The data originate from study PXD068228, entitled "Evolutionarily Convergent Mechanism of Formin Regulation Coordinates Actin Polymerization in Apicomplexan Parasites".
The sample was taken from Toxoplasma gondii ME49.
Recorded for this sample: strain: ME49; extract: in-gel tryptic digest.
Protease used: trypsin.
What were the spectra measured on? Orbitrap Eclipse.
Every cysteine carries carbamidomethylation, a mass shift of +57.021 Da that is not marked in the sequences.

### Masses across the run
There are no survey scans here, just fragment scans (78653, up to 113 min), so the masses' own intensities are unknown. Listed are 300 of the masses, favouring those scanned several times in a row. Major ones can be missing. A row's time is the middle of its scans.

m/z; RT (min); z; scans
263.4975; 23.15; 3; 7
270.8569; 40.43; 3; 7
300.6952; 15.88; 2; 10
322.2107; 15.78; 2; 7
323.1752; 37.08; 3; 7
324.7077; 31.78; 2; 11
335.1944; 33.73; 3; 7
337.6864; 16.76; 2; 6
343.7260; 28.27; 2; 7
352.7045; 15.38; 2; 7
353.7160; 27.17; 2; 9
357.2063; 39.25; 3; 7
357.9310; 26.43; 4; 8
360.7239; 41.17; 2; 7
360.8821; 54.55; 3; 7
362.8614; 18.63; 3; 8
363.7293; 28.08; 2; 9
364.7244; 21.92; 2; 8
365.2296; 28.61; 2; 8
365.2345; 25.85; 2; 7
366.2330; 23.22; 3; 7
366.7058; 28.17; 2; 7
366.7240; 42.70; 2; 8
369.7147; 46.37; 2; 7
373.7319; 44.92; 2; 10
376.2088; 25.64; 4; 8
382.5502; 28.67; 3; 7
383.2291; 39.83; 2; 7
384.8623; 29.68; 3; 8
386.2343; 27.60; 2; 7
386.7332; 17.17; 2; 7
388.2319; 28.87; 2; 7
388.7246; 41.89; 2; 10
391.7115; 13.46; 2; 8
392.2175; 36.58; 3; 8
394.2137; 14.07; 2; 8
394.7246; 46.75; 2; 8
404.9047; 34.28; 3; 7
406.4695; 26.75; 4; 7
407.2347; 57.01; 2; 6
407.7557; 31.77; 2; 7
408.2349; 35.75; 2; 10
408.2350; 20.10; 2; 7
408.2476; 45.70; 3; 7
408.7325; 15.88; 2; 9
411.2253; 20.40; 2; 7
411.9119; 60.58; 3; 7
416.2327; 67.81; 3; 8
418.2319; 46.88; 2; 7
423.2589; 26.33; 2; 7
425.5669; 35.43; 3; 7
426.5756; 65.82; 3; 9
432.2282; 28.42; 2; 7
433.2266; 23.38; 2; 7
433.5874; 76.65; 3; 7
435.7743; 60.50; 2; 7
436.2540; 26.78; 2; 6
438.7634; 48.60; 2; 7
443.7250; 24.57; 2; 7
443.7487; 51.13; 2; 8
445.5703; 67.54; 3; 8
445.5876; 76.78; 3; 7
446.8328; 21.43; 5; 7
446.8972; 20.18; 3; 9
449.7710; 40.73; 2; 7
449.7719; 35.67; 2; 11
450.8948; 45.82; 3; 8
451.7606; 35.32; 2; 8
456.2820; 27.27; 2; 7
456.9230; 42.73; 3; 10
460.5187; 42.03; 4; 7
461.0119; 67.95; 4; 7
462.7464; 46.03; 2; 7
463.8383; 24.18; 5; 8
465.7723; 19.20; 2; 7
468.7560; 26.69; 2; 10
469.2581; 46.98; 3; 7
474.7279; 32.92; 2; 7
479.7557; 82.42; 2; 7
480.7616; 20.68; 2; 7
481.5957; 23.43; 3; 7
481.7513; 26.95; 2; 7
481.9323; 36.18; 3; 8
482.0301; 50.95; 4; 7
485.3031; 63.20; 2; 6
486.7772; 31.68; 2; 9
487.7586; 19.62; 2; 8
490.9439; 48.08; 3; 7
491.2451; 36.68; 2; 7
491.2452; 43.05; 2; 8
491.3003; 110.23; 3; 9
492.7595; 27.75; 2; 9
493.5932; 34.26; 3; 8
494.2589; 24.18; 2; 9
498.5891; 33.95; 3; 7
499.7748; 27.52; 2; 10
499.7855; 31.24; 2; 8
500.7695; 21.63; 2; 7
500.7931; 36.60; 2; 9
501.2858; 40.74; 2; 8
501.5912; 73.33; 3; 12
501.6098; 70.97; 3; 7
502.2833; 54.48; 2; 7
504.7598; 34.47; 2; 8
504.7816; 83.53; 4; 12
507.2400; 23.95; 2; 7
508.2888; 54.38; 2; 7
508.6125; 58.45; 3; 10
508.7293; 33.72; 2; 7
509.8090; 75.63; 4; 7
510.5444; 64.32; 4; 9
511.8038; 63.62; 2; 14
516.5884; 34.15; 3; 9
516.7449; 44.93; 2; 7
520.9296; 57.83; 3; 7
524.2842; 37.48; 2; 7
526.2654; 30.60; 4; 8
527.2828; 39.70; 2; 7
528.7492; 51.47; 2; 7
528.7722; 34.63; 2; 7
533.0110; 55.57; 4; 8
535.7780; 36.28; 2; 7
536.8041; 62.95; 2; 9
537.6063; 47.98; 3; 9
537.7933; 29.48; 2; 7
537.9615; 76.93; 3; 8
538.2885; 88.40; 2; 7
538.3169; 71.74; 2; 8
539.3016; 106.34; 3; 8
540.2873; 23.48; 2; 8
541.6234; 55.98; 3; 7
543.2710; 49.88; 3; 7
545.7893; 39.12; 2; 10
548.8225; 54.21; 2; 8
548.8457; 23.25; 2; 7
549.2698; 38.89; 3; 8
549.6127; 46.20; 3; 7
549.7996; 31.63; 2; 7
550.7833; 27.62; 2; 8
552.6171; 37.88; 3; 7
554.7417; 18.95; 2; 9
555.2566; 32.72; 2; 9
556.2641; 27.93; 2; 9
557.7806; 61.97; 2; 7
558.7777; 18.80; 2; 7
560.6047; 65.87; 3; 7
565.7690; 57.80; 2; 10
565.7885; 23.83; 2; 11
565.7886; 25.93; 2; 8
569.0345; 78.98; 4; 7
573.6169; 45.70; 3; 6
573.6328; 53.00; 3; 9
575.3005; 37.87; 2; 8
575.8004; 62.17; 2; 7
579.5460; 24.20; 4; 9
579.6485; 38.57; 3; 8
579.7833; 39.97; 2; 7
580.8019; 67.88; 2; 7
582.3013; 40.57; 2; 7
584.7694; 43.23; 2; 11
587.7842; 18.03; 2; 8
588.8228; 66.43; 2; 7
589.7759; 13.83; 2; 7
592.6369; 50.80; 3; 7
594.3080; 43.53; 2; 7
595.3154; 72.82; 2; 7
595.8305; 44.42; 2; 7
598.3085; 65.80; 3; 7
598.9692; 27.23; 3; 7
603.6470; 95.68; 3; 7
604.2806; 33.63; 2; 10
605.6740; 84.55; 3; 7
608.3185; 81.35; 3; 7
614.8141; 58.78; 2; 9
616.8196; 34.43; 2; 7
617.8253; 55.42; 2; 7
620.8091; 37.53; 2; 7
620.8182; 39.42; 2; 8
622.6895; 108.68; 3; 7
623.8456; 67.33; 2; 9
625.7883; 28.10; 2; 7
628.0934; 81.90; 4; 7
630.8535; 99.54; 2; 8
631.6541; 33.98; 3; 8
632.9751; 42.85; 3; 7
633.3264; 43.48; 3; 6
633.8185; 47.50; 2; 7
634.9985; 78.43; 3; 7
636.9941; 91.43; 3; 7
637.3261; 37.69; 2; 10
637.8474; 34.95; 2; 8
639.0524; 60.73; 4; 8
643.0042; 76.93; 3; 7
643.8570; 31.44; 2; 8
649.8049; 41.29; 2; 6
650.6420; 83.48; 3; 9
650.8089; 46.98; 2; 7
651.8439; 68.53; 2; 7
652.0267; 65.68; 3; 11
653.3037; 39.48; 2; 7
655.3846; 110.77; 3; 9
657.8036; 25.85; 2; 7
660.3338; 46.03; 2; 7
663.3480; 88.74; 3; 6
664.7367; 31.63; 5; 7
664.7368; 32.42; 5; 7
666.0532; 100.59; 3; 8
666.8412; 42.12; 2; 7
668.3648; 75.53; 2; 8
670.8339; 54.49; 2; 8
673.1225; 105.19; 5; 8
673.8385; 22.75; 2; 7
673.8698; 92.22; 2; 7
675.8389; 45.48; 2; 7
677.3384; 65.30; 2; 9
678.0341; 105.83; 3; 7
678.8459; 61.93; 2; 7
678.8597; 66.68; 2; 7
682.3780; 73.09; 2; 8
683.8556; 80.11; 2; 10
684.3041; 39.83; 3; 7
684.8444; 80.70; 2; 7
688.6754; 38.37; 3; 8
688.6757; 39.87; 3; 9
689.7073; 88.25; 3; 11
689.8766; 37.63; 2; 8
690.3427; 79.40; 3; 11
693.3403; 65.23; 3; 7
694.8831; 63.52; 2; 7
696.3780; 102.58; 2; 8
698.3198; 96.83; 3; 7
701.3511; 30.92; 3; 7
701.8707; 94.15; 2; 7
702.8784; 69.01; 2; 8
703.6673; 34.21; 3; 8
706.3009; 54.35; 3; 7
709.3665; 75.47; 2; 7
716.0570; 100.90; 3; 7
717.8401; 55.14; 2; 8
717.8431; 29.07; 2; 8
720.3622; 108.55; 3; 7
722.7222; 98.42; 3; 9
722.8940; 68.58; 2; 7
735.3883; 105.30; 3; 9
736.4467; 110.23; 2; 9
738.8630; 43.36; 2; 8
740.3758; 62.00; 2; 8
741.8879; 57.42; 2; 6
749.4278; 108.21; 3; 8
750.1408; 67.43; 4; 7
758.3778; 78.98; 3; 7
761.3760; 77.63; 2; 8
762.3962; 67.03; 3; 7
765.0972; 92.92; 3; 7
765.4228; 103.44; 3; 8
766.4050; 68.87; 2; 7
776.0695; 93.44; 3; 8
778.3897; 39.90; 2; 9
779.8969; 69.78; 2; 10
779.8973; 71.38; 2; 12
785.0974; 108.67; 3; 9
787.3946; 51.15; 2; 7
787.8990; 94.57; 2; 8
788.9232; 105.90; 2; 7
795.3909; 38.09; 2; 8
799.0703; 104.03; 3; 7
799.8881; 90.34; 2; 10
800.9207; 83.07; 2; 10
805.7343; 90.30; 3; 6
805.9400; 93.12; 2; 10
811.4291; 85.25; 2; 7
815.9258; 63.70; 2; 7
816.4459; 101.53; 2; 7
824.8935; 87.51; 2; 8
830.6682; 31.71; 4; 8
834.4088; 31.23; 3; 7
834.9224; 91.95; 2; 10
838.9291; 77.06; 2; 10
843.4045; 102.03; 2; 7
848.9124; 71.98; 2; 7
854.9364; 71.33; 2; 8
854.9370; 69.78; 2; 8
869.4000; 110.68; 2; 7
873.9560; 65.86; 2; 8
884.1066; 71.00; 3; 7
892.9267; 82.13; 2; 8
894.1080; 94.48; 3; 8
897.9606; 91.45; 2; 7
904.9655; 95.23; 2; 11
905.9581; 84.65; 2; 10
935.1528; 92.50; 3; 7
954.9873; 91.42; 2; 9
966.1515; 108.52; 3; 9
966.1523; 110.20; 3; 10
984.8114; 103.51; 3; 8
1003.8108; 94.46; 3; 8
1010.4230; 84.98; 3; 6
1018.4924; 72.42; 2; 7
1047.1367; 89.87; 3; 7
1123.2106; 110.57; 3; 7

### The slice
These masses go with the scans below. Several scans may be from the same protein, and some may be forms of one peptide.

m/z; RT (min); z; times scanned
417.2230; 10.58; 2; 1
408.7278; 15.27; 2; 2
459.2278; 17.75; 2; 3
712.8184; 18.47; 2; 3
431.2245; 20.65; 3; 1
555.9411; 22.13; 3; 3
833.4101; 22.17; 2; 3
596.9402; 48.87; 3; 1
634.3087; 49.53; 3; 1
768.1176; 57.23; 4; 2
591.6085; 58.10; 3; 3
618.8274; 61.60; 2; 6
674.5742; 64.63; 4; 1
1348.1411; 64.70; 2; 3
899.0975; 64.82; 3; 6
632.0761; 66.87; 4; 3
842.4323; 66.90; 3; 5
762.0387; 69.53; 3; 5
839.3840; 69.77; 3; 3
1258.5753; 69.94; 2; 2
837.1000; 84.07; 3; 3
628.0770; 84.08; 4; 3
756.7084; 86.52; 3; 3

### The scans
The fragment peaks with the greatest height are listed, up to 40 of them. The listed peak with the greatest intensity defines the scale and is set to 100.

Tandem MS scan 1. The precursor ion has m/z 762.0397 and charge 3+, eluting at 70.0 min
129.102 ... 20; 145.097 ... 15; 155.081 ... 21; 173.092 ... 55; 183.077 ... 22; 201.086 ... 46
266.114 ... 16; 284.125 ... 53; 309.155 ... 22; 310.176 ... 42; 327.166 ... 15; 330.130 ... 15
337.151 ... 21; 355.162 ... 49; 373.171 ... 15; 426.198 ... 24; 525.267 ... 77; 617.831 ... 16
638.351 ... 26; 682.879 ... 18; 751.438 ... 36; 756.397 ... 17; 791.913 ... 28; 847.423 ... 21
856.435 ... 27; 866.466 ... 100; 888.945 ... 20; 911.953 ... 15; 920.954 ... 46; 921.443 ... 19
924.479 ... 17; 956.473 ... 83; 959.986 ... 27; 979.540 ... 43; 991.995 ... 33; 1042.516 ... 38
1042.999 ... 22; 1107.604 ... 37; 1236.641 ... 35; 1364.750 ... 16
Labelled peaks: 310.176 y2 | 525.267 y4 | 638.351 y5 | 751.438 y6 | 866.466 y7 | 979.540 y8 | 1107.604 y9 | 1236.641 y10 | 1364.750 y11 | 682.879 y11^2+ | 756.397 y12^2+ | 791.913 y13^2+ | 856.435 y14^2+ | 920.954 y15^2+ | 956.473 y16^2+ | 991.995 y17^2+ | 1042.516 y18^2+ | 201.086 b2 | 373.171 b4 | 129.102 y1-18 | 847.423 y14-18^2+ | 911.953 y15-18^2+ | 924.479 y16-64^2+ | 959.986 y17-64^2+ | 183.077 b2-18 | 284.125 b3-18 | 355.162 b4-18 | 426.198 b5-18 | 173.092 a2 | 330.130 internal-AEE
Peptide candidates: {"EATAAEEAM(+15.99)KEQIDLISQYK": "confident, 99%"}
Source protein: Uncharacterized protein (TGME49_313380, A0A125YKB4)

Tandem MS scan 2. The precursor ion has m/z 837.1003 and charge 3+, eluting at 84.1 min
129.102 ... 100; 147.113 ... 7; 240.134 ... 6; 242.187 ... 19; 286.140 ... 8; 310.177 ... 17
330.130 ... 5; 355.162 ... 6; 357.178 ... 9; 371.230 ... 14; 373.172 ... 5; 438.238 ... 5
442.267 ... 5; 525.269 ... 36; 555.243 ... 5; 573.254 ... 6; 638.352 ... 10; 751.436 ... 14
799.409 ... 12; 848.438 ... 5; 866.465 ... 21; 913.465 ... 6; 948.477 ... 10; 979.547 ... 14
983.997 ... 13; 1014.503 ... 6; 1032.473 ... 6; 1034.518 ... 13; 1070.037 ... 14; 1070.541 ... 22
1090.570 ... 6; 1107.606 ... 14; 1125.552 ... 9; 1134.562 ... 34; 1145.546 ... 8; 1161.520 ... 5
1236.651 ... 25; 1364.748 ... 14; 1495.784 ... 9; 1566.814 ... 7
Relative to scan 1, the neutral mass is about 225.18 Da heavier. Recurring here: scan 1's y4, y5, y6, y7, y8, y9, y10 and y11.
Labelled peaks: 147.113 y1 | 310.177 y2 | 438.238 y3 | 525.269 y4 | 638.352 y5 | 751.436 y6 | 866.465 y7 | 979.547 y8 | 1107.606 y9 | 1236.651 y10 | 1364.748 y11 | 1495.784 y12 | 1566.814 y13 | 848.438 y14^2+ | 948.477 y16^2+ | 983.997 y17^2+ | 1034.518 y18^2+ | 1070.037 y19^2+ | 1134.562 y20^2+ | 799.409 y21^3+ | 242.187 b2 | 371.230 b3 | 442.267 b4 | 1145.546 b11 | 129.102 y1-18 | 1090.570 y9-17 | 1125.552 y20-18^2+ | 330.130 internal-AEE | 357.178 internal-QID | 373.172 internal-EATA | 1070.541 y19^2+ isotope
Peptide candidates: {"LKEATAAEEAMKEQIDLISQYK": "confident, 99%"}
Source protein: Uncharacterized protein (TGME49_313380, A0A125YKB4)

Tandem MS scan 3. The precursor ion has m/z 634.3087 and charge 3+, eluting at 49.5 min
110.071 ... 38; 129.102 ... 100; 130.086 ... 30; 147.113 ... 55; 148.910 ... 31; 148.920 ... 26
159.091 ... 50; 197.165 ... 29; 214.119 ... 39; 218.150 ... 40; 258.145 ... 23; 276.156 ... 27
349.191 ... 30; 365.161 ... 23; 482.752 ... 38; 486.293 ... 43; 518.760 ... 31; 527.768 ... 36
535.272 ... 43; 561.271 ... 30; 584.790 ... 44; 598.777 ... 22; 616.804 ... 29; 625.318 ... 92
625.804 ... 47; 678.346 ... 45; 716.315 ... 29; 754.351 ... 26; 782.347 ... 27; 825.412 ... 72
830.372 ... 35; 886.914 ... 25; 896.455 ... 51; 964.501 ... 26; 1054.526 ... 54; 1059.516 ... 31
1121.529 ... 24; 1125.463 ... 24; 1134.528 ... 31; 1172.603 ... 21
Labelled peaks: 147.113 y1 | 218.150 y2 | 349.191 y3 | 535.272 y4 | 1134.528 y10 | 716.315 y12^2+ | 830.372 y14^2+ | 886.914 y15^2+ | 598.777 b10^2+ | 129.102 y1-18 | 130.086 y1-17 | 110.071 immonium H | 159.091 immonium W
Peptide candidates: {"KILDCHADDQAVWMAK": "confident, 99%"}
Source protein: Uncharacterized protein (TGME49_313380, A0A125YKB4)

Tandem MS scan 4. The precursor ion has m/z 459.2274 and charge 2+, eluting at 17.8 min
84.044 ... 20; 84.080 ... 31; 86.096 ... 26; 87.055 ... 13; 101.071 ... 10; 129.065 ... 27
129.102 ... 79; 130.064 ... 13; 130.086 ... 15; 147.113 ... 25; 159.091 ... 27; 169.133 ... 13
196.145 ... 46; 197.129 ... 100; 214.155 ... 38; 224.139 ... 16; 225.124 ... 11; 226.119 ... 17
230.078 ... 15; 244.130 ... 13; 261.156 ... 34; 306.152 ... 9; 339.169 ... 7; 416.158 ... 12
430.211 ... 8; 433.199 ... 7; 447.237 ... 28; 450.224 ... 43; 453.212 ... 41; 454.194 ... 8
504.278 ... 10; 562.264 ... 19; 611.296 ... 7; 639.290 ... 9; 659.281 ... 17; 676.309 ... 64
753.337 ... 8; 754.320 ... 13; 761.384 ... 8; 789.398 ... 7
Labelled peaks: 147.113 y1 | 261.156 y2 | 447.237 y3 | 562.264 y4 | 676.309 y5 | 789.398 y6 | 129.102 y1-18 | 130.086 y1-17 | 244.130 y2-17 | 430.211 y3-17 | 659.281 y5-17 | 224.139 b2-18 | 225.124 b2-17 | 339.169 b3-17 | 453.212 b4-18 | 454.194 b4-17 | 639.290 b5-18 | 753.337 b6-18 | 754.320 b6-17 | 101.071 a1 | 214.155 a2 | 450.224 precursor-18^2+ | 230.078 internal-ND | 416.158 internal-NDW | 84.044 immonium Q-17 | 84.080 immonium K-17 | 86.096 immonium L/I | 87.055 immonium N | 159.091 immonium W
Peptide candidates: {"QINDWNK": "confident, 99%"}
Source protein: Uncharacterized protein (TGME49_313380, A0A125YKB4)

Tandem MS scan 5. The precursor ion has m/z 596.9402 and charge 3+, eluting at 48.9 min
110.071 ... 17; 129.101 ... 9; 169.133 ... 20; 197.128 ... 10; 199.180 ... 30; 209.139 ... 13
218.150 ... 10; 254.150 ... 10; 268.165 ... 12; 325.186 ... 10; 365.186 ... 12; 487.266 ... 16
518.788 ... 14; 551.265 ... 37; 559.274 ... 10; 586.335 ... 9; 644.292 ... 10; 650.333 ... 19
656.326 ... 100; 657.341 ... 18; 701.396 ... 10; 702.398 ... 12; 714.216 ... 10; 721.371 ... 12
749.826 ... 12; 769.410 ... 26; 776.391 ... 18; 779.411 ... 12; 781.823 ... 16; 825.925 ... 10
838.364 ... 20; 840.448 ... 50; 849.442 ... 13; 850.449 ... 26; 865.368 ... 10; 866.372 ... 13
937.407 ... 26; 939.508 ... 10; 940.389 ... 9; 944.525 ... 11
Labelled peaks: 218.150 y2 | 365.186 y3 | 551.265 y4 | 650.333 y5 | 721.371 y6 | 644.292 y11^2+ | 781.823 y13^2+ | 838.364 y14^2+ | 940.389 b8 | 129.101 y1-18 | 487.266 y4-64 | 586.335 y5-64 | 749.826 y13-64^2+ | 199.180 a2 | 110.071 immonium H
Peptide candidates: {"ILDCHADDQAVWM(+15.99)AK": "confident, 99%"}
Source protein: Uncharacterized protein (TGME49_313380, A0A125YKB4)

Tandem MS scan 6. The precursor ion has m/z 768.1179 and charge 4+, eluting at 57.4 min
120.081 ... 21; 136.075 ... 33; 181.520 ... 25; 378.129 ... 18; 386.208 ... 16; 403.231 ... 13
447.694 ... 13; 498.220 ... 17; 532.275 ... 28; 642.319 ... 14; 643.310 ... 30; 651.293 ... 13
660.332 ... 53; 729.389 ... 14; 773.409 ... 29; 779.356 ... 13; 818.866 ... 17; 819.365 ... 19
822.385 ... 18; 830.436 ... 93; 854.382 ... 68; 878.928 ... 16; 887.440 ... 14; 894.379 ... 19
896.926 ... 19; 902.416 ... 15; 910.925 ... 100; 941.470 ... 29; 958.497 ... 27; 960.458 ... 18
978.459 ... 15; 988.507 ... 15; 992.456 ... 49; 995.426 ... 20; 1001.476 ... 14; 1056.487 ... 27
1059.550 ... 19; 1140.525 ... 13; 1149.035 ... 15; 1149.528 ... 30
Labelled peaks: 403.231 y3 | 532.275 y4 | 660.332 y5 | 773.409 y6 | 830.436 y7 | 958.497 y8 | 651.293 b5 | 779.356 b6 | 894.379 b7 | 447.694 b7^2+ | 995.426 b8 | 498.220 b8^2+ | 818.866 b13^2+ | 854.382 b14^2+ | 910.925 b15^2+ | 992.456 b16^2+ | 1056.487 b17^2+ | 1149.035 b19^2+ | 386.208 y3-17 | 642.319 y5-18 | 643.310 y5-17 | 941.470 y8-17 | 902.416 b15-17^2+ | 120.081 immonium F | 136.075 immonium Y | 819.365 b13^2+ isotope | 1149.528 b19^2+ isotope
Peptide candidates: {"AM(+15.99)REFQDTFTQQHALYQQGLQEQQK": "confident, 99%"}
Source protein: Uncharacterized protein (TGME49_313380, A0A125YKB4)

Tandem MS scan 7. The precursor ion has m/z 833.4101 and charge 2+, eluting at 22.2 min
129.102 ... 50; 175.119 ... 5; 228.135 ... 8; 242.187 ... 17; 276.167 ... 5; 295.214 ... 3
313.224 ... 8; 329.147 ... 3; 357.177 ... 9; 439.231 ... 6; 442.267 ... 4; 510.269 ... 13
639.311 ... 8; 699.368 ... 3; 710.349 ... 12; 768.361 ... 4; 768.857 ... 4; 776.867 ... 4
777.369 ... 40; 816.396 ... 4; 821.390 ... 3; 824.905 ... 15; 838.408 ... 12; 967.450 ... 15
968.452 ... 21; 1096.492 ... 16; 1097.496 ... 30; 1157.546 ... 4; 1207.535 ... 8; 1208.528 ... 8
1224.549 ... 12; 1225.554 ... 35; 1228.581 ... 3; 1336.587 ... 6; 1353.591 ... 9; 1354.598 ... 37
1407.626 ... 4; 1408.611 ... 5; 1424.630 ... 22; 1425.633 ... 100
Labelled peaks: 175.119 y1 | 276.167 y2 | 439.231 y3 | 510.269 y4 | 639.311 y5 | 710.349 y6 | 838.408 y7 | 967.450 y8 | 1096.492 y9 | 1224.549 y10 | 1353.591 y11 | 1424.630 y12 | 776.867 y13^2+ | 242.187 b2 | 313.224 b3 | 442.267 b4 | 699.368 b6 | 1207.535 y10-17 | 768.361 y13-17^2+ | 295.214 b3-18 | 329.147 internal-AEQ | 768.857 y13-17^2+ isotope | 1208.528 y10-17 isotope
Peptide candidates: {"LKAEQEEQAEAYTR": "confident, 99%"}
Source protein: Uncharacterized protein (TGME49_313380, A0A125YKB4)

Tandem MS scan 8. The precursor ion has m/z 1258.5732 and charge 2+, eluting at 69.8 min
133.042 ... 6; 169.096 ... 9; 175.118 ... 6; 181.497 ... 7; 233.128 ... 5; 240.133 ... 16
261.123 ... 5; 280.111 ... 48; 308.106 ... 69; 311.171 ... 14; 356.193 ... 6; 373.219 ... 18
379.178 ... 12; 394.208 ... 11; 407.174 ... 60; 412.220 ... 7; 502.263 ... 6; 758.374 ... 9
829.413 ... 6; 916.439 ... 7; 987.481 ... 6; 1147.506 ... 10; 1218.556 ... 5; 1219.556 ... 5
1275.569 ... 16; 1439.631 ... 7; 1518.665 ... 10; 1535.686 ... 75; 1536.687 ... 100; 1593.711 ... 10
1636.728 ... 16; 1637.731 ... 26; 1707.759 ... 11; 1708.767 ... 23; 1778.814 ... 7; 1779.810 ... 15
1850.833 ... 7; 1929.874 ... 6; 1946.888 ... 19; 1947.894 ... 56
Labelled peaks: 175.118 y1 | 373.219 y3 | 502.263 y4 | 758.374 y7 | 829.413 y8 | 916.439 y9 | 987.481 y10 | 1147.506 y11 | 1218.556 y12 | 1275.569 y13 | 1535.686 y15 | 1636.728 y16 | 1707.759 y17 | 1778.814 y18 | 1946.888 y20 | 308.106 b2 | 407.174 b3 | 356.193 y3-17 | 1518.665 y15-17 | 1929.874 y20-17 | 133.042 a1 | 280.111 a2 | 379.178 a3 | 169.096 internal-PA | 233.128 internal-YP-28 | 240.133 internal-PAA | 261.123 internal-YP | 311.171 internal-PAAA | 412.220 internal-PAAAT | 1219.556 y12 isotope | 1536.687 y15 isotope | 1637.731 y16 isotope | 1708.767 y17 isotope | 1779.810 y18 isotope
Peptide candidates: {"CFVYPAAATPYGACASAGAQEPTR": "confident, 99%"}
Source protein: Uncharacterized protein (TGME49_313380, A0A125YKB4)

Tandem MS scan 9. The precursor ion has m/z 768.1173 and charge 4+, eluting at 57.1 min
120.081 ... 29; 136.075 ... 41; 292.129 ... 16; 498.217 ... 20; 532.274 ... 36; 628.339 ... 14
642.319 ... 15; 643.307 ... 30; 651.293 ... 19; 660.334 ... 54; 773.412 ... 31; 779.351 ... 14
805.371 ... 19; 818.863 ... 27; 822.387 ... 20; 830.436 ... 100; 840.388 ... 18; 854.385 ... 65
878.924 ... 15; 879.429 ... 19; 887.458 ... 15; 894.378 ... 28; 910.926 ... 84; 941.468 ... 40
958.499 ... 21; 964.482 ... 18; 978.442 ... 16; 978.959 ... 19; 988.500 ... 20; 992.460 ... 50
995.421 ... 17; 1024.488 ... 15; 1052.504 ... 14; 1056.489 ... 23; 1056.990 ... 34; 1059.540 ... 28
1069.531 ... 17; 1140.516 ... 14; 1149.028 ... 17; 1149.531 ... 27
The same precursor as scan 6 and at about the same time. Shared peaks include that scan's b16^2+, b17^2+, b19^2+, y4, y5, y6, y7 and y8.
Labelled peaks: 532.274 y4 | 660.334 y5 | 773.412 y6 | 830.436 y7 | 958.499 y8 | 964.482 y16^2+ | 651.293 b5 | 779.351 b6 | 894.378 b7 | 995.421 b8 | 498.217 b8^2+ | 818.863 b13^2+ | 854.385 b14^2+ | 910.926 b15^2+ | 992.460 b16^2+ | 1056.489 b17^2+ | 1149.028 b19^2+ | 642.319 y5-18 | 643.307 y5-17 | 941.468 y8-17 | 1069.531 y9-17 | 1140.516 b19-17^2+ | 292.129 internal-YQ | 120.081 immonium F | 136.075 immonium Y | 1056.990 b17^2+ isotope | 1149.531 b19^2+ isotope
Peptide candidates: {"AM(+15.99)REFQDTFTQQHALYQQGLQEQQK": "confident, 99%"}
Source protein: Uncharacterized protein (TGME49_313380, A0A125YKB4)

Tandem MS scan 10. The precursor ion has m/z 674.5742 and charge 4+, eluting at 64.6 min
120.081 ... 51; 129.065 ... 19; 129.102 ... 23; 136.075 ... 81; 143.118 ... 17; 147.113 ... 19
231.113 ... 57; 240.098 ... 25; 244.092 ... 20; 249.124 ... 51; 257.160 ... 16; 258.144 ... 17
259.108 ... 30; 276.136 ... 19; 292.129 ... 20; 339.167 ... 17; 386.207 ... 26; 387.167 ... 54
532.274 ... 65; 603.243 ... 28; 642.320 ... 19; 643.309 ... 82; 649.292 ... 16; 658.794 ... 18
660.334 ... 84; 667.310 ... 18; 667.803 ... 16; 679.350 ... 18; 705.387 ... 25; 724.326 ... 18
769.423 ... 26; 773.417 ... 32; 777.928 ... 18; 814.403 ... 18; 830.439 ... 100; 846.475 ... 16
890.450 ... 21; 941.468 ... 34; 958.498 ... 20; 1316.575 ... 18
Against scan 9, this peptide measures about 374.17 Da lighter. Recurring here: scan 9's y4, y5, y6, y7 and y8.
Labelled peaks: 147.113 y1 | 532.274 y4 | 660.334 y5 | 773.417 y6 | 830.439 y7 | 958.498 y8 | 129.102 y1-18 | 257.160 y2-18 | 258.144 y2-17 | 386.207 y3-17 | 642.320 y5-18 | 643.309 y5-17 | 941.468 y8-17 | 259.108 b2-18 | 387.167 b3-18 | 603.243 b5-18 | 249.124 a2 | 244.092 internal-QD | 276.136 internal-FQ | 292.129 internal-YQ | 120.081 immonium F | 136.075 immonium Y
Peptide candidates: {"EFQDTFTQQHALYQQGLQEQQK": "fairly confident, 90%"}
Source protein: Uncharacterized protein (TGME49_313380, A0A125YKB4)

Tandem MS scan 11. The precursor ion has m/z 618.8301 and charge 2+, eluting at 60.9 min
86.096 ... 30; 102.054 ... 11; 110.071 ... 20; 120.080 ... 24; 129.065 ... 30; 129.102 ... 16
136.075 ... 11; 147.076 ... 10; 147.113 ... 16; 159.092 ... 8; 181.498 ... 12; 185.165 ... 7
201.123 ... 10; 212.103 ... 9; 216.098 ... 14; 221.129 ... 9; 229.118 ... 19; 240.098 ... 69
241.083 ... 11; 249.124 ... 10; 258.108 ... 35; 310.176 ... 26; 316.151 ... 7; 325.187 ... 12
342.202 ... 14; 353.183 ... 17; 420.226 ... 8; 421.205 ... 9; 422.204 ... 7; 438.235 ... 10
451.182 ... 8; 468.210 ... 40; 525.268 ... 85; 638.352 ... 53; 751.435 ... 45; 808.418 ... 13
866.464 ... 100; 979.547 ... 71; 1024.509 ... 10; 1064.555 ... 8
Compared with scan 2, this peptide measures about 1272.63 Da lighter. Recurring here: that scan's y1, y2, y3, y4, y5, y6, y7 and y8.
Labelled peaks: 147.113 y1 | 310.176 y2 | 438.235 y3 | 525.268 y4 | 638.352 y5 | 751.435 y6 | 866.464 y7 | 979.547 y8 | 258.108 b2 | 129.102 y1-18 | 420.226 y3-18 | 421.205 y3-17 | 240.098 b2-18 | 241.083 b2-17 | 353.183 b3-18 | 468.210 b4-18 | 102.054 a1 | 201.123 internal-IS | 216.098 internal-SQ | 229.118 internal-ID | 342.202 internal-IDL | 86.096 immonium L/I | 136.075 immonium Y
Peptide candidates: {"EQIDLISQYK": "confident, 99%"}
Source protein: Uncharacterized protein (TGME49_313380, A0A125YKB4)

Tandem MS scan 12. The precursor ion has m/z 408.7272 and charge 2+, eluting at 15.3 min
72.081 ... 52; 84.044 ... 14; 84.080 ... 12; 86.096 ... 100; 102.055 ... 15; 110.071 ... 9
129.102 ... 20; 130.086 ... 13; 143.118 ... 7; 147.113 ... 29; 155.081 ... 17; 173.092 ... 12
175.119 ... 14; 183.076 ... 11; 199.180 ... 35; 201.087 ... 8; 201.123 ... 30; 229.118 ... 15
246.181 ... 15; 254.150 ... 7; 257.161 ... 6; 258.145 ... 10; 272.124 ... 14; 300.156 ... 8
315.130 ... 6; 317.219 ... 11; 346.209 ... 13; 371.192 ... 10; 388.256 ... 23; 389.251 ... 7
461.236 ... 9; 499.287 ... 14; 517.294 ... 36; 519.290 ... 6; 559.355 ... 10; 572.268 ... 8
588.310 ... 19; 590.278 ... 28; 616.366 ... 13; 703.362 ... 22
Labelled peaks: 147.113 y1 | 346.209 y3 | 461.236 y4 | 590.278 y5 | 703.362 y6 | 129.102 y1-18 | 130.086 y1-17 | 257.161 y2-18 | 258.145 y2-17 | 572.268 y5-18 | 199.180 a2 | 315.130 internal-DAQ | 84.044 immonium E-18 | 84.080 immonium K-17 | 86.096 immonium L/I | 102.055 immonium E
Peptide candidates: {"LLEDAQK": "fairly confident, 95%"}
Source protein: Uncharacterized protein (TGME49_313380, A0A125YKB4)

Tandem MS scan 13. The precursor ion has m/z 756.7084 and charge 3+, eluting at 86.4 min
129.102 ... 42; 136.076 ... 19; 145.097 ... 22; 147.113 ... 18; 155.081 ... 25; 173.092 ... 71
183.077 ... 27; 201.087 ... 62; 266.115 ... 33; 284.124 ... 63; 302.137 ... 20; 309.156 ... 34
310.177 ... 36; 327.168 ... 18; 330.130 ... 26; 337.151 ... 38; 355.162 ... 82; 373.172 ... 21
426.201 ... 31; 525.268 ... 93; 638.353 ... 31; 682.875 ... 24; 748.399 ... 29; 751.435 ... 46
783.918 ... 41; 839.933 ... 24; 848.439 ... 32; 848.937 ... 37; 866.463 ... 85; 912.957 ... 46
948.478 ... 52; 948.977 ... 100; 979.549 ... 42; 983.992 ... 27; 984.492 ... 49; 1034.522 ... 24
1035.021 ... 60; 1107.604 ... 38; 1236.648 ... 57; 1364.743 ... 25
Against scan 1, the neutral mass is about 15.99 Da lighter. Shared peaks include scan 1's y5, y6, y7, y8, y9, y10, y11 and y11^2+. Shifted by that mass, divided by the ion's charge: that scan's y12^2+ to 748.399, y13^2+ to 783.918, y14^2+ to 848.439, y15^2+ to 912.957, y16^2+ to 948.478.
Labelled peaks: 147.113 y1 | 310.177 y2 | 525.268 y4 | 638.353 y5 | 751.435 y6 | 866.463 y7 | 979.549 y8 | 1107.604 y9 | 1236.648 y10 | 1364.743 y11 | 682.875 y11^2+ | 748.399 y12^2+ | 783.918 y13^2+ | 848.439 y14^2+ | 912.957 y15^2+ | 948.478 y16^2+ | 983.992 y17^2+ | 1034.522 y18^2+ | 201.087 b2 | 302.137 b3 | 373.172 b4 | 129.102 y1-18 | 183.077 b2-18 | 284.124 b3-18 | 355.162 b4-18 | 426.201 b5-18 | 173.092 a2 | 330.130 internal-AEE | 136.076 immonium Y | 848.937 y14^2+ isotope | 948.977 y16^2+ isotope | 984.492 y17^2+ isotope
Peptide candidates: {"EATAAEEAMKEQIDLISQYK": "confident, 99%"}
Source protein: Uncharacterized protein (TGME49_313380, A0A125YKB4)

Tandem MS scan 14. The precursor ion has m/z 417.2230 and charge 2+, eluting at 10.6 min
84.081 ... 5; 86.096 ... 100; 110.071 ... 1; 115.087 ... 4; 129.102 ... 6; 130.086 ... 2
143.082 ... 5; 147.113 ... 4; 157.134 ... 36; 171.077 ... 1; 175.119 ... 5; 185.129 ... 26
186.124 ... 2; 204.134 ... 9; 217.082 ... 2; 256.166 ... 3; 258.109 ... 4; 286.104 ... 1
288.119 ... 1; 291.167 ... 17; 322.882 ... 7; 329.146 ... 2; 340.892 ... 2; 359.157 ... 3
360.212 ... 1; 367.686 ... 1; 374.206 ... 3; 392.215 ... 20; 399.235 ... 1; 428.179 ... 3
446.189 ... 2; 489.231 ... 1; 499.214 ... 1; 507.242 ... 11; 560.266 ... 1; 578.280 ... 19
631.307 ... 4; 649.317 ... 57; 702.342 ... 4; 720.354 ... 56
Labelled peaks: 147.113 y1 | 204.134 y2 | 291.167 y3 | 392.215 y4 | 507.242 y5 | 578.280 y6 | 649.317 y7 | 720.354 y8 | 185.129 b2 | 256.166 b3 | 129.102 y1-18 | 130.086 y1-17 | 186.124 y2-18 | 374.206 y4-18 | 489.231 y5-18 | 560.266 y6-18 | 631.307 y7-18 | 702.342 y8-18 | 157.134 a2 | 115.087 internal-AA-28 | 143.082 internal-AA | 217.082 internal-DT | 258.109 internal-AAD | 288.119 internal-ADT | 329.146 internal-AAAD | 359.157 internal-AADT | 84.081 immonium K-17 | 86.096 immonium L/I
Peptide candidates: {"IAAADTSGK": "confident, 99%"}
Source protein: Uncharacterized protein (TGME49_313380, A0A125YKB4)

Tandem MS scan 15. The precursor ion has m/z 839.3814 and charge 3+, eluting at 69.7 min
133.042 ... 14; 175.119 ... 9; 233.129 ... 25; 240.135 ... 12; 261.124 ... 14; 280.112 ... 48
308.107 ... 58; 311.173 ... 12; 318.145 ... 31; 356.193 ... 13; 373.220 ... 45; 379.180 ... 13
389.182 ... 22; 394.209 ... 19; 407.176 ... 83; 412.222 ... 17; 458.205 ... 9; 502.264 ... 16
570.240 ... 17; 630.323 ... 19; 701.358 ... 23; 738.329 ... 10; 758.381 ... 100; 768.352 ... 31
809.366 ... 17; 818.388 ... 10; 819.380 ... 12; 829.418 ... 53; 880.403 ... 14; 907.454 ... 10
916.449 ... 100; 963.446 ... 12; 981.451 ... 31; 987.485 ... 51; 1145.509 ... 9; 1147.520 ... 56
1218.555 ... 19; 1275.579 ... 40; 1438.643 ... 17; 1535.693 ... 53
The same neutral mass as scan 8, at another charge and at about the same time. Recurring here: scan 8's y7, y8, y9, y10, y11, y12, y13 and y15.
Labelled peaks: 175.119 y1 | 373.220 y3 | 502.264 y4 | 630.323 y5 | 701.358 y6 | 758.381 y7 | 829.418 y8 | 916.449 y9 | 987.485 y10 | 1147.520 y11 | 1218.555 y12 | 1275.579 y13 | 1438.643 y14 | 1535.693 y15 | 768.352 y15^2+ | 308.107 b2 | 407.176 b3 | 570.240 b4 | 738.329 b6 | 809.366 b7 | 880.403 b8 | 981.451 b9 | 356.193 y3-17 | 963.446 b9-18 | 133.042 a1 | 280.112 a2 | 379.180 a3 | 233.129 internal-YP-28 | 240.135 internal-PAA | 261.124 internal-YP | 311.173 internal-PAAA | 318.145 internal-PYG | 389.182 internal-PYGA | 412.222 internal-PAAAT
Peptide candidates: {"CFVYPAAATPYGACASAGAQEPTR": "confident, 99%"}
Source protein: Uncharacterized protein (TGME49_313380, A0A125YKB4)

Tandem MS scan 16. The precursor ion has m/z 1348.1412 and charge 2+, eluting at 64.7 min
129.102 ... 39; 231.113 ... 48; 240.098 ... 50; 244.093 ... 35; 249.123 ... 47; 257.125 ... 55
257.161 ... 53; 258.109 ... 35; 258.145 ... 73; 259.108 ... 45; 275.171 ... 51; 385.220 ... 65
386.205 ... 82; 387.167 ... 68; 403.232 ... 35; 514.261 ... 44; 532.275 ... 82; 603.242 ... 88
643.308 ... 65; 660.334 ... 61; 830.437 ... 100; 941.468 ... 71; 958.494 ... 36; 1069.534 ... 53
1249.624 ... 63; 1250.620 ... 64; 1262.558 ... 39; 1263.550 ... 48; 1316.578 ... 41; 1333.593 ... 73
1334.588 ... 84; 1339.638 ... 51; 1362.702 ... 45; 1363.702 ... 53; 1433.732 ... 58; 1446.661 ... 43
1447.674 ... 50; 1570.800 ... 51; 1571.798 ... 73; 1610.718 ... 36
The same neutral mass as scan 10, in a different charge state and at about the same time. Recurring here: that scan's y4, y5, y7 and y8.
Labelled peaks: 275.171 y2 | 403.232 y3 | 532.275 y4 | 660.334 y5 | 830.437 y7 | 958.494 y8 | 1249.624 y10 | 1362.702 y11 | 1433.732 y12 | 1570.800 y13 | 1262.558 b10 | 1333.593 b11 | 1446.661 b12 | 129.102 y1-18 | 257.161 y2-18 | 258.145 y2-17 | 385.220 y3-18 | 386.205 y3-17 | 514.261 y4-18 | 643.308 y5-17 | 941.468 y8-17 | 1069.534 y9-17 | 259.108 b2-18 | 387.167 b3-18 | 603.242 b5-18 | 1316.578 b11-17 | 249.123 a2 | 1339.638 precursor-17^2+ | 240.098 internal-QE-18 | 244.093 internal-QD | 257.125 internal-QQ | 258.109 internal-QE | 1250.620 y10 isotope | 1334.588 b11 isotope | 1363.702 y11 isotope | 1447.674 b12 isotope | 1571.798 y13 isotope
Peptide candidates: {"EFQDTFTQQHALYQQGLQEQQK": "fairly confident, 90%"}
Source protein: Uncharacterized protein (TGME49_313380, A0A125YKB4)

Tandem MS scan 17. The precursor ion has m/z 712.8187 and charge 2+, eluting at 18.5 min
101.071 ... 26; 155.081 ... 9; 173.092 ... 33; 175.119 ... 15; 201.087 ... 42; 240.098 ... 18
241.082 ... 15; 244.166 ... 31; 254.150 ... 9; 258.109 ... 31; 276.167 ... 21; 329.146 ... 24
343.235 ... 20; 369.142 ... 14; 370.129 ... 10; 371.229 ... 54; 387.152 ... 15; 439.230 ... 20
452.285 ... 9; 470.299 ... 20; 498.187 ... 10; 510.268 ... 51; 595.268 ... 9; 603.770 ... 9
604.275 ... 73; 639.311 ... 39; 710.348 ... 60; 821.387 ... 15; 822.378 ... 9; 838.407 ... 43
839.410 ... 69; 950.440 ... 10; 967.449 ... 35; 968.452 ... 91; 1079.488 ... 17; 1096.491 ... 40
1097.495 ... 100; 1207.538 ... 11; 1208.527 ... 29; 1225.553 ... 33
Against scan 7, this peptide measures about 241.18 Da lighter. Recurring here: that scan's y2, y3, y4, y5, y6, y7, y8 and y9. Moved by the same mass: that scan's b4 to 201.087 (b2 here).
Labelled peaks: 175.119 y1 | 276.167 y2 | 439.230 y3 | 510.268 y4 | 639.311 y5 | 710.348 y6 | 838.407 y7 | 967.449 y8 | 1096.491 y9 | 201.087 b2 | 329.146 b3 | 821.387 y7-17 | 603.770 y10-18^2+ | 173.092 a2 | 240.098 internal-EQ-18 | 258.109 internal-EQ | 369.142 internal-EQE-18 | 387.152 internal-EQE | 101.071 immonium Q
Peptide candidates: {"AEQEEQAEAYTR": "confident, 99%"}
Source protein: Uncharacterized protein (TGME49_313380, A0A125YKB4)

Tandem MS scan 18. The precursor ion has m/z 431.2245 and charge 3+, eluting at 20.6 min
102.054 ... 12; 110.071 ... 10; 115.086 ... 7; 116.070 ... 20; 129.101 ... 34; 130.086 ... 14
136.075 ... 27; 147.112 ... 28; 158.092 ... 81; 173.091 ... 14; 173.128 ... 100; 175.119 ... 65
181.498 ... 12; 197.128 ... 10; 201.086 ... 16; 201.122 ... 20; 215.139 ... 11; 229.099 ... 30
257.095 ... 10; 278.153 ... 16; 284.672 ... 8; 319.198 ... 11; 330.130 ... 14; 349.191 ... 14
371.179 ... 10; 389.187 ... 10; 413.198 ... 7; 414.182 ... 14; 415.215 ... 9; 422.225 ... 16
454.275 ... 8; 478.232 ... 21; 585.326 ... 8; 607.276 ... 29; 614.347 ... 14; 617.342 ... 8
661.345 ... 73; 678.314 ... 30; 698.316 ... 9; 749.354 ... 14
Compared with scan 2, this peptide measures about 1217.63 Da lighter. Shared peaks include scan 2's y1. Shifted by that mass: scan 2's y12 to 278.153 (y2 here), y13 to 349.191 (y3 here).
Labelled peaks: 147.112 y1 | 278.153 y2 | 349.191 y3 | 478.232 y4 | 607.276 y5 | 678.314 y6 | 749.354 y7 | 614.347 b6 | 129.101 y1-18 | 130.086 y1-17 | 330.130 internal-AEE | 102.054 immonium E
Peptide candidates: {"LKEATAAEEAMK": "confident, 99%"}
Source protein: Uncharacterized protein (TGME49_313380, A0A125YKB4)

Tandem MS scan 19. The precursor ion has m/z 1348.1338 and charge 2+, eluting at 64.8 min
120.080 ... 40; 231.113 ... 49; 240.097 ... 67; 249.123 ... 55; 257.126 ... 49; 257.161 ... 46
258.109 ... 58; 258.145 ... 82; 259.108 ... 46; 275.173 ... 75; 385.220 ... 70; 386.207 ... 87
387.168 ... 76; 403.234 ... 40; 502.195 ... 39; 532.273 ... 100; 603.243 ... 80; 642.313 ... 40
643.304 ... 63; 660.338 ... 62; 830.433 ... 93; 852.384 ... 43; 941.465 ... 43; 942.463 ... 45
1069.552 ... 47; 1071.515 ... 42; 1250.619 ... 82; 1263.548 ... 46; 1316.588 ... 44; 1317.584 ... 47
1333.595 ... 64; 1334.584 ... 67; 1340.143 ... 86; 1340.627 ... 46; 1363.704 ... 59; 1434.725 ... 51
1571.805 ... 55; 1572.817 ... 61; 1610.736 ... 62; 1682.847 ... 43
The same neutral mass as scan 10, at another charge and at about the same time. The peaks in common include that scan's y4, y5 and y7.
Labelled peaks: 275.173 y2 | 403.234 y3 | 532.273 y4 | 660.338 y5 | 830.433 y7 | 1333.595 b11 | 257.161 y2-18 | 258.145 y2-17 | 385.220 y3-18 | 386.207 y3-17 | 642.313 y5-18 | 643.304 y5-17 | 941.465 y8-17 | 1069.552 y9-17 | 259.108 b2-18 | 387.168 b3-18 | 502.195 b4-18 | 603.243 b5-18 | 1316.588 b11-17 | 249.123 a2 | 240.097 internal-QE-18 | 257.126 internal-QQ | 258.109 internal-QE | 120.080 immonium F | 942.463 y8-17 isotope | 1317.584 b11-17 isotope
Peptide candidates: {"EFQDTFTQQHALYQQGLQEQQK": "fairly confident, 90%"}
Source protein: Uncharacterized protein (TGME49_313380, A0A125YKB4)

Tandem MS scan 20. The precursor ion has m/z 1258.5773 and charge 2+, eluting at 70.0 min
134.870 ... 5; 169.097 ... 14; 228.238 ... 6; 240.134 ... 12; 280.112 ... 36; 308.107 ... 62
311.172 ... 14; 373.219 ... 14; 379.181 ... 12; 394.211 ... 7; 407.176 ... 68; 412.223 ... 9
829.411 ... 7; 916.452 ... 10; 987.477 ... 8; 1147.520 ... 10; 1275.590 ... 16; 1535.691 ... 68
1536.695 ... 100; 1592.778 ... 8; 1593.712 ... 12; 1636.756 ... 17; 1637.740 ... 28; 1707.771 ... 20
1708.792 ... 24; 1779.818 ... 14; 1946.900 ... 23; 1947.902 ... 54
The same precursor as scan 8 and at about the same time. Shared peaks include scan 8's y9, y10, y11, y13, y15, y16, y17 and y20.
Labelled peaks: 373.219 y3 | 829.411 y8 | 916.452 y9 | 987.477 y10 | 1147.520 y11 | 1275.590 y13 | 1535.691 y15 | 1636.756 y16 | 1707.771 y17 | 1946.900 y20 | 308.107 b2 | 407.176 b3 | 280.112 a2 | 379.181 a3 | 169.097 internal-PA | 240.134 internal-PAA | 311.172 internal-PAAA | 1536.695 y15 isotope
Peptide candidates: {"CFVYPAAATPYGACASAGAQEPTR": "confident, 99%"}
Source protein: Uncharacterized protein (TGME49_313380, A0A125YKB4)

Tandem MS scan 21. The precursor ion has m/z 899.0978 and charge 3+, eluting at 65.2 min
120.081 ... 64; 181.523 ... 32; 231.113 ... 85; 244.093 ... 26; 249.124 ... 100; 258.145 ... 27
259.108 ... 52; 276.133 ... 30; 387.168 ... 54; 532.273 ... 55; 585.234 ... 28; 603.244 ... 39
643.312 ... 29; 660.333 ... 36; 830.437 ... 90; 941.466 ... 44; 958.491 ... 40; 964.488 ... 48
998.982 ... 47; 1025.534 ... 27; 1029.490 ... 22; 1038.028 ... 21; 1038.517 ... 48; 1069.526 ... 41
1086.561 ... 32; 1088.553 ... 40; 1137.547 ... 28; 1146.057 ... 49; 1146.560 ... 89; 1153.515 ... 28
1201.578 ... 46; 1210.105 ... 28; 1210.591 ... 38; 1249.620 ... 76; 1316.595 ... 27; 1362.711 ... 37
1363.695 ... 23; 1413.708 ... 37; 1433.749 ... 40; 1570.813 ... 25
The same neutral mass as scan 16, in a different charge state. The peaks in common include scan 16's y4, y5, y7, y8, y10, y11, y12 and y13.
Labelled peaks: 532.273 y4 | 660.333 y5 | 830.437 y7 | 958.491 y8 | 1086.561 y9 | 1249.620 y10 | 1362.711 y11 | 1433.749 y12 | 1570.813 y13 | 964.488 y16^2+ | 1038.028 y17^2+ | 1088.553 y18^2+ | 1146.057 y19^2+ | 1210.105 y20^2+ | 258.145 y2-17 | 643.312 y5-17 | 941.466 y8-17 | 1069.526 y9-17 | 1029.490 y17-17^2+ | 1137.547 y19-17^2+ | 1201.578 y20-17^2+ | 259.108 b2-18 | 387.168 b3-18 | 603.244 b5-18 | 249.124 a2 | 244.093 internal-QD | 276.133 internal-FQ | 120.081 immonium F | 1146.560 y19^2+ isotope
Peptide candidates: {"EFQDTFTQQHALYQQGLQEQQK": "confident, 99%"}
Source protein: Uncharacterized protein (TGME49_313380, A0A125YKB4)

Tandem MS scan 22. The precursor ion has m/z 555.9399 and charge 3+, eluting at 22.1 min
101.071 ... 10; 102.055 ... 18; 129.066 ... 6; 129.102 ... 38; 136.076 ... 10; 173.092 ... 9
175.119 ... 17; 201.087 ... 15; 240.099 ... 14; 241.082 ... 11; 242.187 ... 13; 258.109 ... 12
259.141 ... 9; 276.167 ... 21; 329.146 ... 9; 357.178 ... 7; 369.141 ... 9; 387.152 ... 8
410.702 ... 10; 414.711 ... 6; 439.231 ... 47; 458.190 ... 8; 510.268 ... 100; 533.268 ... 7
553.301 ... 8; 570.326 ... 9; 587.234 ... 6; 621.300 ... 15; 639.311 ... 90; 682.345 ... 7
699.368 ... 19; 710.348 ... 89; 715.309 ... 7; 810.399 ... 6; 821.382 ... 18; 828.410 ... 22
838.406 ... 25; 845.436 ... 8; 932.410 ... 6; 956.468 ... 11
The same neutral mass as scan 7, in a different charge state and at about the same time. The peaks in common include scan 7's b6, y1, y2, y3, y4, y5, y6 and y7.
Labelled peaks: 175.119 y1 | 276.167 y2 | 439.231 y3 | 510.268 y4 | 639.311 y5 | 710.348 y6 | 838.406 y7 | 242.187 b2 | 570.326 b5 | 699.368 b6 | 828.410 b7 | 414.711 b7^2+ | 956.468 b8 | 259.141 y2-17 | 621.300 y5-18 | 821.382 y7-17 | 410.702 y7-18^2+ | 553.301 b5-17 | 682.345 b6-17 | 810.399 b7-18 | 173.092 internal-AE-28 | 201.087 internal-AE | 240.099 internal-EQ-18 | 258.109 internal-EQ | 329.146 internal-AEQ | 369.141 internal-EQE-18 | 387.152 internal-EQE | 458.190 internal-AEQE | 101.071 immonium Q | 102.055 immonium E | 136.076 immonium Y
Peptide candidates: {"LKAEQEEQAEAYTR": "confident, 98%"}
Source protein: Uncharacterized protein (TGME49_313380, A0A125YKB4)

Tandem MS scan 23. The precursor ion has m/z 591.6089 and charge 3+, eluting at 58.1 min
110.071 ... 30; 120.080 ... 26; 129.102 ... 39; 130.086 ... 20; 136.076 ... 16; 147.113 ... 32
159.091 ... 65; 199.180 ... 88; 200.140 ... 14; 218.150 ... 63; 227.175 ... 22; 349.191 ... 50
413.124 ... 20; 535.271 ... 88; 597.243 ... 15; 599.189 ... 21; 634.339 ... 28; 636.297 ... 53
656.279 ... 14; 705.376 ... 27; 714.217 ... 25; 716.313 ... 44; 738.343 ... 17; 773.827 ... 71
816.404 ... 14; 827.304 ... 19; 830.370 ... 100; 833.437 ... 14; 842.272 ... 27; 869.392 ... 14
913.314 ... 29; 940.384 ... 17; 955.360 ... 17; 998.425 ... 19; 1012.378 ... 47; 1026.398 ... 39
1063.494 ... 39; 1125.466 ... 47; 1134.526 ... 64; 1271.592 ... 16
Relative to scan 5, the neutral mass is about 15.99 Da lighter. Shared peaks include scan 5's b8 and y2. Shifted by that mass, divided by the ion's charge: that scan's y3 to 349.191, y4 to 535.271, y5 to 634.339, y6 to 705.376, y11^2+ to 636.297.
Labelled peaks: 147.113 y1 | 218.150 y2 | 349.191 y3 | 535.271 y4 | 634.339 y5 | 705.376 y6 | 833.437 y7 | 1063.494 y9 | 1134.526 y10 | 1271.592 y11 | 636.297 y11^2+ | 716.313 y12^2+ | 773.827 y13^2+ | 830.370 y14^2+ | 227.175 b2 | 940.384 b8 | 129.102 y1-18 | 130.086 y1-17 | 200.140 y2-18 | 816.404 y7-17 | 199.180 a2 | 413.124 internal-DCH | 110.071 immonium H | 159.091 immonium W
Peptide candidates: {"ILDCHADDQAVWMAK": "confident, 99%"}
Source protein: Uncharacterized protein (TGME49_313380, A0A125YKB4)

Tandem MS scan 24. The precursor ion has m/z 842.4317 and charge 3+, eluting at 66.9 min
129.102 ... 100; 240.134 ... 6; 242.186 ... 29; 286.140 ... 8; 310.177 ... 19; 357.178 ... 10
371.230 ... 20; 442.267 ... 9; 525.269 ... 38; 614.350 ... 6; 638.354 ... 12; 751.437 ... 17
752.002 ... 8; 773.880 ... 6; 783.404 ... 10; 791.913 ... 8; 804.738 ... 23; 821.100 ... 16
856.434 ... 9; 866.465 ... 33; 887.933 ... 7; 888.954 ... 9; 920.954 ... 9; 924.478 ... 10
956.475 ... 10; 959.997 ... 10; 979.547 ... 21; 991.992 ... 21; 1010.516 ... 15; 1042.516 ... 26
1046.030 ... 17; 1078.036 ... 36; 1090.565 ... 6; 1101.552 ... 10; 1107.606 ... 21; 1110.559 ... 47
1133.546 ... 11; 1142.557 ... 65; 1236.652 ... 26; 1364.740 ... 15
Relative to scan 2, the neutral mass is about 15.99 Da heavier. The peaks in common include scan 2's y4, y5, y6, y7, y8, y9, y10 and y11. Moved by the same mass, divided by the ion's charge: that scan's y14^2+ to 856.434, y16^2+ to 956.475, y17^2+ to 991.992, y18^2+ to 1042.516, y19^2+ to 1078.036.
Labelled peaks: 310.177 y2 | 525.269 y4 | 638.354 y5 | 751.437 y6 | 866.465 y7 | 979.547 y8 | 1107.606 y9 | 1236.652 y10 | 1364.740 y11 | 791.913 y13^2+ | 856.434 y14^2+ | 920.954 y15^2+ | 956.475 y16^2+ | 991.992 y17^2+ | 1042.516 y18^2+ | 1078.036 y19^2+ | 1142.557 y20^2+ | 804.738 y21^3+ | 242.186 b2 | 371.230 b3 | 442.267 b4 | 614.350 b6 | 773.880 b14^2+ | 887.933 b16^2+ | 129.102 y1-18 | 783.404 y13-17^2+ | 888.954 y15-64^2+ | 924.478 y16-64^2+ | 959.997 y17-64^2+ | 1010.516 y18-64^2+ | 1046.030 y19-64^2+ | 1110.559 y20-64^2+ | 1133.546 y20-18^2+ | 821.100 precursor-64^3+ | 357.178 internal-QID
Peptide candidates: {"LKEATAAEEAM(+15.99)KEQIDLISQYK": "confident, 99%"}
Source protein: Uncharacterized protein (TGME49_313380, A0A125YKB4)

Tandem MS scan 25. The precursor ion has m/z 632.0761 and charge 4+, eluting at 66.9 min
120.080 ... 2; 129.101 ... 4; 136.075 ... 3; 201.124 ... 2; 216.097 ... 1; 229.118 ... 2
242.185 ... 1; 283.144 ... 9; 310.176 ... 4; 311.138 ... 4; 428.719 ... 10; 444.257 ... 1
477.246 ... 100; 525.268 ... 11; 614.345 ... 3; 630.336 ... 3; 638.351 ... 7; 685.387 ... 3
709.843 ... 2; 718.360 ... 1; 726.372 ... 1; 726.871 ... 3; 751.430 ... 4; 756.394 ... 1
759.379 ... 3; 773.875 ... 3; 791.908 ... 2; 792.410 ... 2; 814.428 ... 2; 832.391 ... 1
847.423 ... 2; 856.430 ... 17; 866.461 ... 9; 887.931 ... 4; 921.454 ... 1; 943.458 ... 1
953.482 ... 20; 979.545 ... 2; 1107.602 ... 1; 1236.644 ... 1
The same neutral mass as scan 24, in a different charge state and at about the same time. The peaks in common include that scan's y5, y6, y7, y8, y9, y10, y13^2+ and y14^2+.
Labelled peaks: 310.176 y2 | 525.268 y4 | 638.351 y5 | 751.430 y6 | 866.461 y7 | 979.545 y8 | 1107.602 y9 | 1236.644 y10 | 756.394 y12^2+ | 791.908 y13^2+ | 856.430 y14^2+ | 242.185 b2 | 614.345 b6 | 685.387 b7 | 814.428 b8 | 709.843 b13^2+ | 773.875 b14^2+ | 887.931 b16^2+ | 129.101 y1-18 | 847.423 y14-18^2+ | 136.075 immonium Y | 792.410 y13^2+ isotope
Peptide candidates: {"LKEATAAEEAM(+15.99)KEQIDLISQYK": "confident, 99%"}
Source protein: Uncharacterized protein (TGME49_313380, A0A125YKB4)
Likely interfering peptide: YFPPEWTPAR [z=2] - 311.138 b2 | 444.257 y4 | 630.336 y5 | 759.379 y6 | 953.482 y8

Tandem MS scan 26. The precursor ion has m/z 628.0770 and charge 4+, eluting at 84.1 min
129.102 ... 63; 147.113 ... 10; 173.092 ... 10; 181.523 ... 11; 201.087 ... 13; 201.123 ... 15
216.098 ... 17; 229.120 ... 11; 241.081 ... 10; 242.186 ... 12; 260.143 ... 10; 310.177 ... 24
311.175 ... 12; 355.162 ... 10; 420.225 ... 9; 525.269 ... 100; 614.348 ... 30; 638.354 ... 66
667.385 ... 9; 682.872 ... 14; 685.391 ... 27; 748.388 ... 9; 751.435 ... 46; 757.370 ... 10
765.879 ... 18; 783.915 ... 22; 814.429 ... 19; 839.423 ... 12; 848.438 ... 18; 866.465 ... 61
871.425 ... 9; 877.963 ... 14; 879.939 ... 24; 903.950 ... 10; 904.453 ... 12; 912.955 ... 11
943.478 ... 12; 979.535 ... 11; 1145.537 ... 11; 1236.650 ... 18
The same neutral mass as scan 2, at another charge and at about the same time. Shared peaks include that scan's y2, y4, y5, y6, y7, y8, y10 and y14^2+.
Labelled peaks: 147.113 y1 | 310.177 y2 | 525.269 y4 | 638.354 y5 | 751.435 y6 | 866.465 y7 | 979.535 y8 | 1236.650 y10 | 682.872 y11^2+ | 748.388 y12^2+ | 783.915 y13^2+ | 848.438 y14^2+ | 912.955 y15^2+ | 242.186 b2 | 614.348 b6 | 685.391 b7 | 814.429 b8 | 943.478 b9 | 1145.537 b11 | 765.879 b14^2+ | 879.939 b16^2+ | 129.102 y1-18 | 420.225 y3-18 | 839.423 y14-18^2+ | 903.950 y15-18^2+ | 904.453 y15-17^2+ | 667.385 b7-18 | 757.370 b14-17^2+ | 871.425 b16-17^2+ | 173.092 internal-AT | 201.087 internal-EA | 201.123 internal-IS | 216.098 internal-SQ | 229.120 internal-ID | 260.143 internal-MK
Peptide candidates: {"LKEATAAEEAMKEQIDLISQYK": "confident, 99%"}
Source protein: Uncharacterized protein (TGME49_313380, A0A125YKB4)

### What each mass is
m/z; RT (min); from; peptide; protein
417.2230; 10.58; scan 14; IAAADTSGK; Uncharacterized protein (A0A125YKB4)
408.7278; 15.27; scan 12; LLEDAQK; Uncharacterized protein (A0A125YKB4)
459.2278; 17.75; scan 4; QINDWNK; Uncharacterized protein (A0A125YKB4)
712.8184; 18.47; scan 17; AEQEEQAEAYTR; Uncharacterized protein (A0A125YKB4)
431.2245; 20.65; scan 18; LKEATAAEEAMK; Uncharacterized protein (A0A125YKB4)
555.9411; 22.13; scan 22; LKAEQEEQAEAYTR; Uncharacterized protein (A0A125YKB4)
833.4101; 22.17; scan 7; LKAEQEEQAEAYTR; Uncharacterized protein (A0A125YKB4)
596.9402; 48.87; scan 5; ILDCHADDQAVWM(+15.99)AK; Uncharacterized protein (A0A125YKB4)
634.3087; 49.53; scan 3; KILDCHADDQAVWMAK; Uncharacterized protein (A0A125YKB4)
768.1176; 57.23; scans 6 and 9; AM(+15.99)REFQDTFTQQHALYQQGLQEQQK; Uncharacterized protein (A0A125YKB4)
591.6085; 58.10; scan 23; ILDCHADDQAVWMAK; Uncharacterized protein (A0A125YKB4)
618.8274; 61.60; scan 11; EQIDLISQYK; Uncharacterized protein (A0A125YKB4)
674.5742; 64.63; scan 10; EFQDTFTQQHALYQQGLQEQQK; Uncharacterized protein (A0A125YKB4)
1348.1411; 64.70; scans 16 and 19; EFQDTFTQQHALYQQGLQEQQK; Uncharacterized protein (A0A125YKB4)
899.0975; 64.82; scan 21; EFQDTFTQQHALYQQGLQEQQK; Uncharacterized protein (A0A125YKB4)
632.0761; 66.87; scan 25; LKEATAAEEAM(+15.99)KEQIDLISQYK; Uncharacterized protein (A0A125YKB4)
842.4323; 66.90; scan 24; LKEATAAEEAM(+15.99)KEQIDLISQYK; Uncharacterized protein (A0A125YKB4)
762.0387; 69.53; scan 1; EATAAEEAM(+15.99)KEQIDLISQYK; Uncharacterized protein (A0A125YKB4)
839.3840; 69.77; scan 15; CFVYPAAATPYGACASAGAQEPTR; Uncharacterized protein (A0A125YKB4)
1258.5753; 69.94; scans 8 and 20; CFVYPAAATPYGACASAGAQEPTR; Uncharacterized protein (A0A125YKB4)
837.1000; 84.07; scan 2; LKEATAAEEAMKEQIDLISQYK; Uncharacterized protein (A0A125YKB4)
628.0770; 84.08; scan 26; LKEATAAEEAMKEQIDLISQYK; Uncharacterized protein (A0A125YKB4)
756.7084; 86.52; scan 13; EATAAEEAMKEQIDLISQYK; Uncharacterized protein (A0A125YKB4)

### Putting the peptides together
- Scans 1, 2, 3, 4, 5, 6, 7, 8, 9, 10, 11, 12, 13, 14, 15, 16, 17, 18, 19, 20, 21, 22, 23, 24, 25 and 26: 14 peptides of Uncharacterized protein (TGME49_313380, A0A125YKB4). These scans cover residues 115-183, 201-222 and 228-260 of its 274 residues.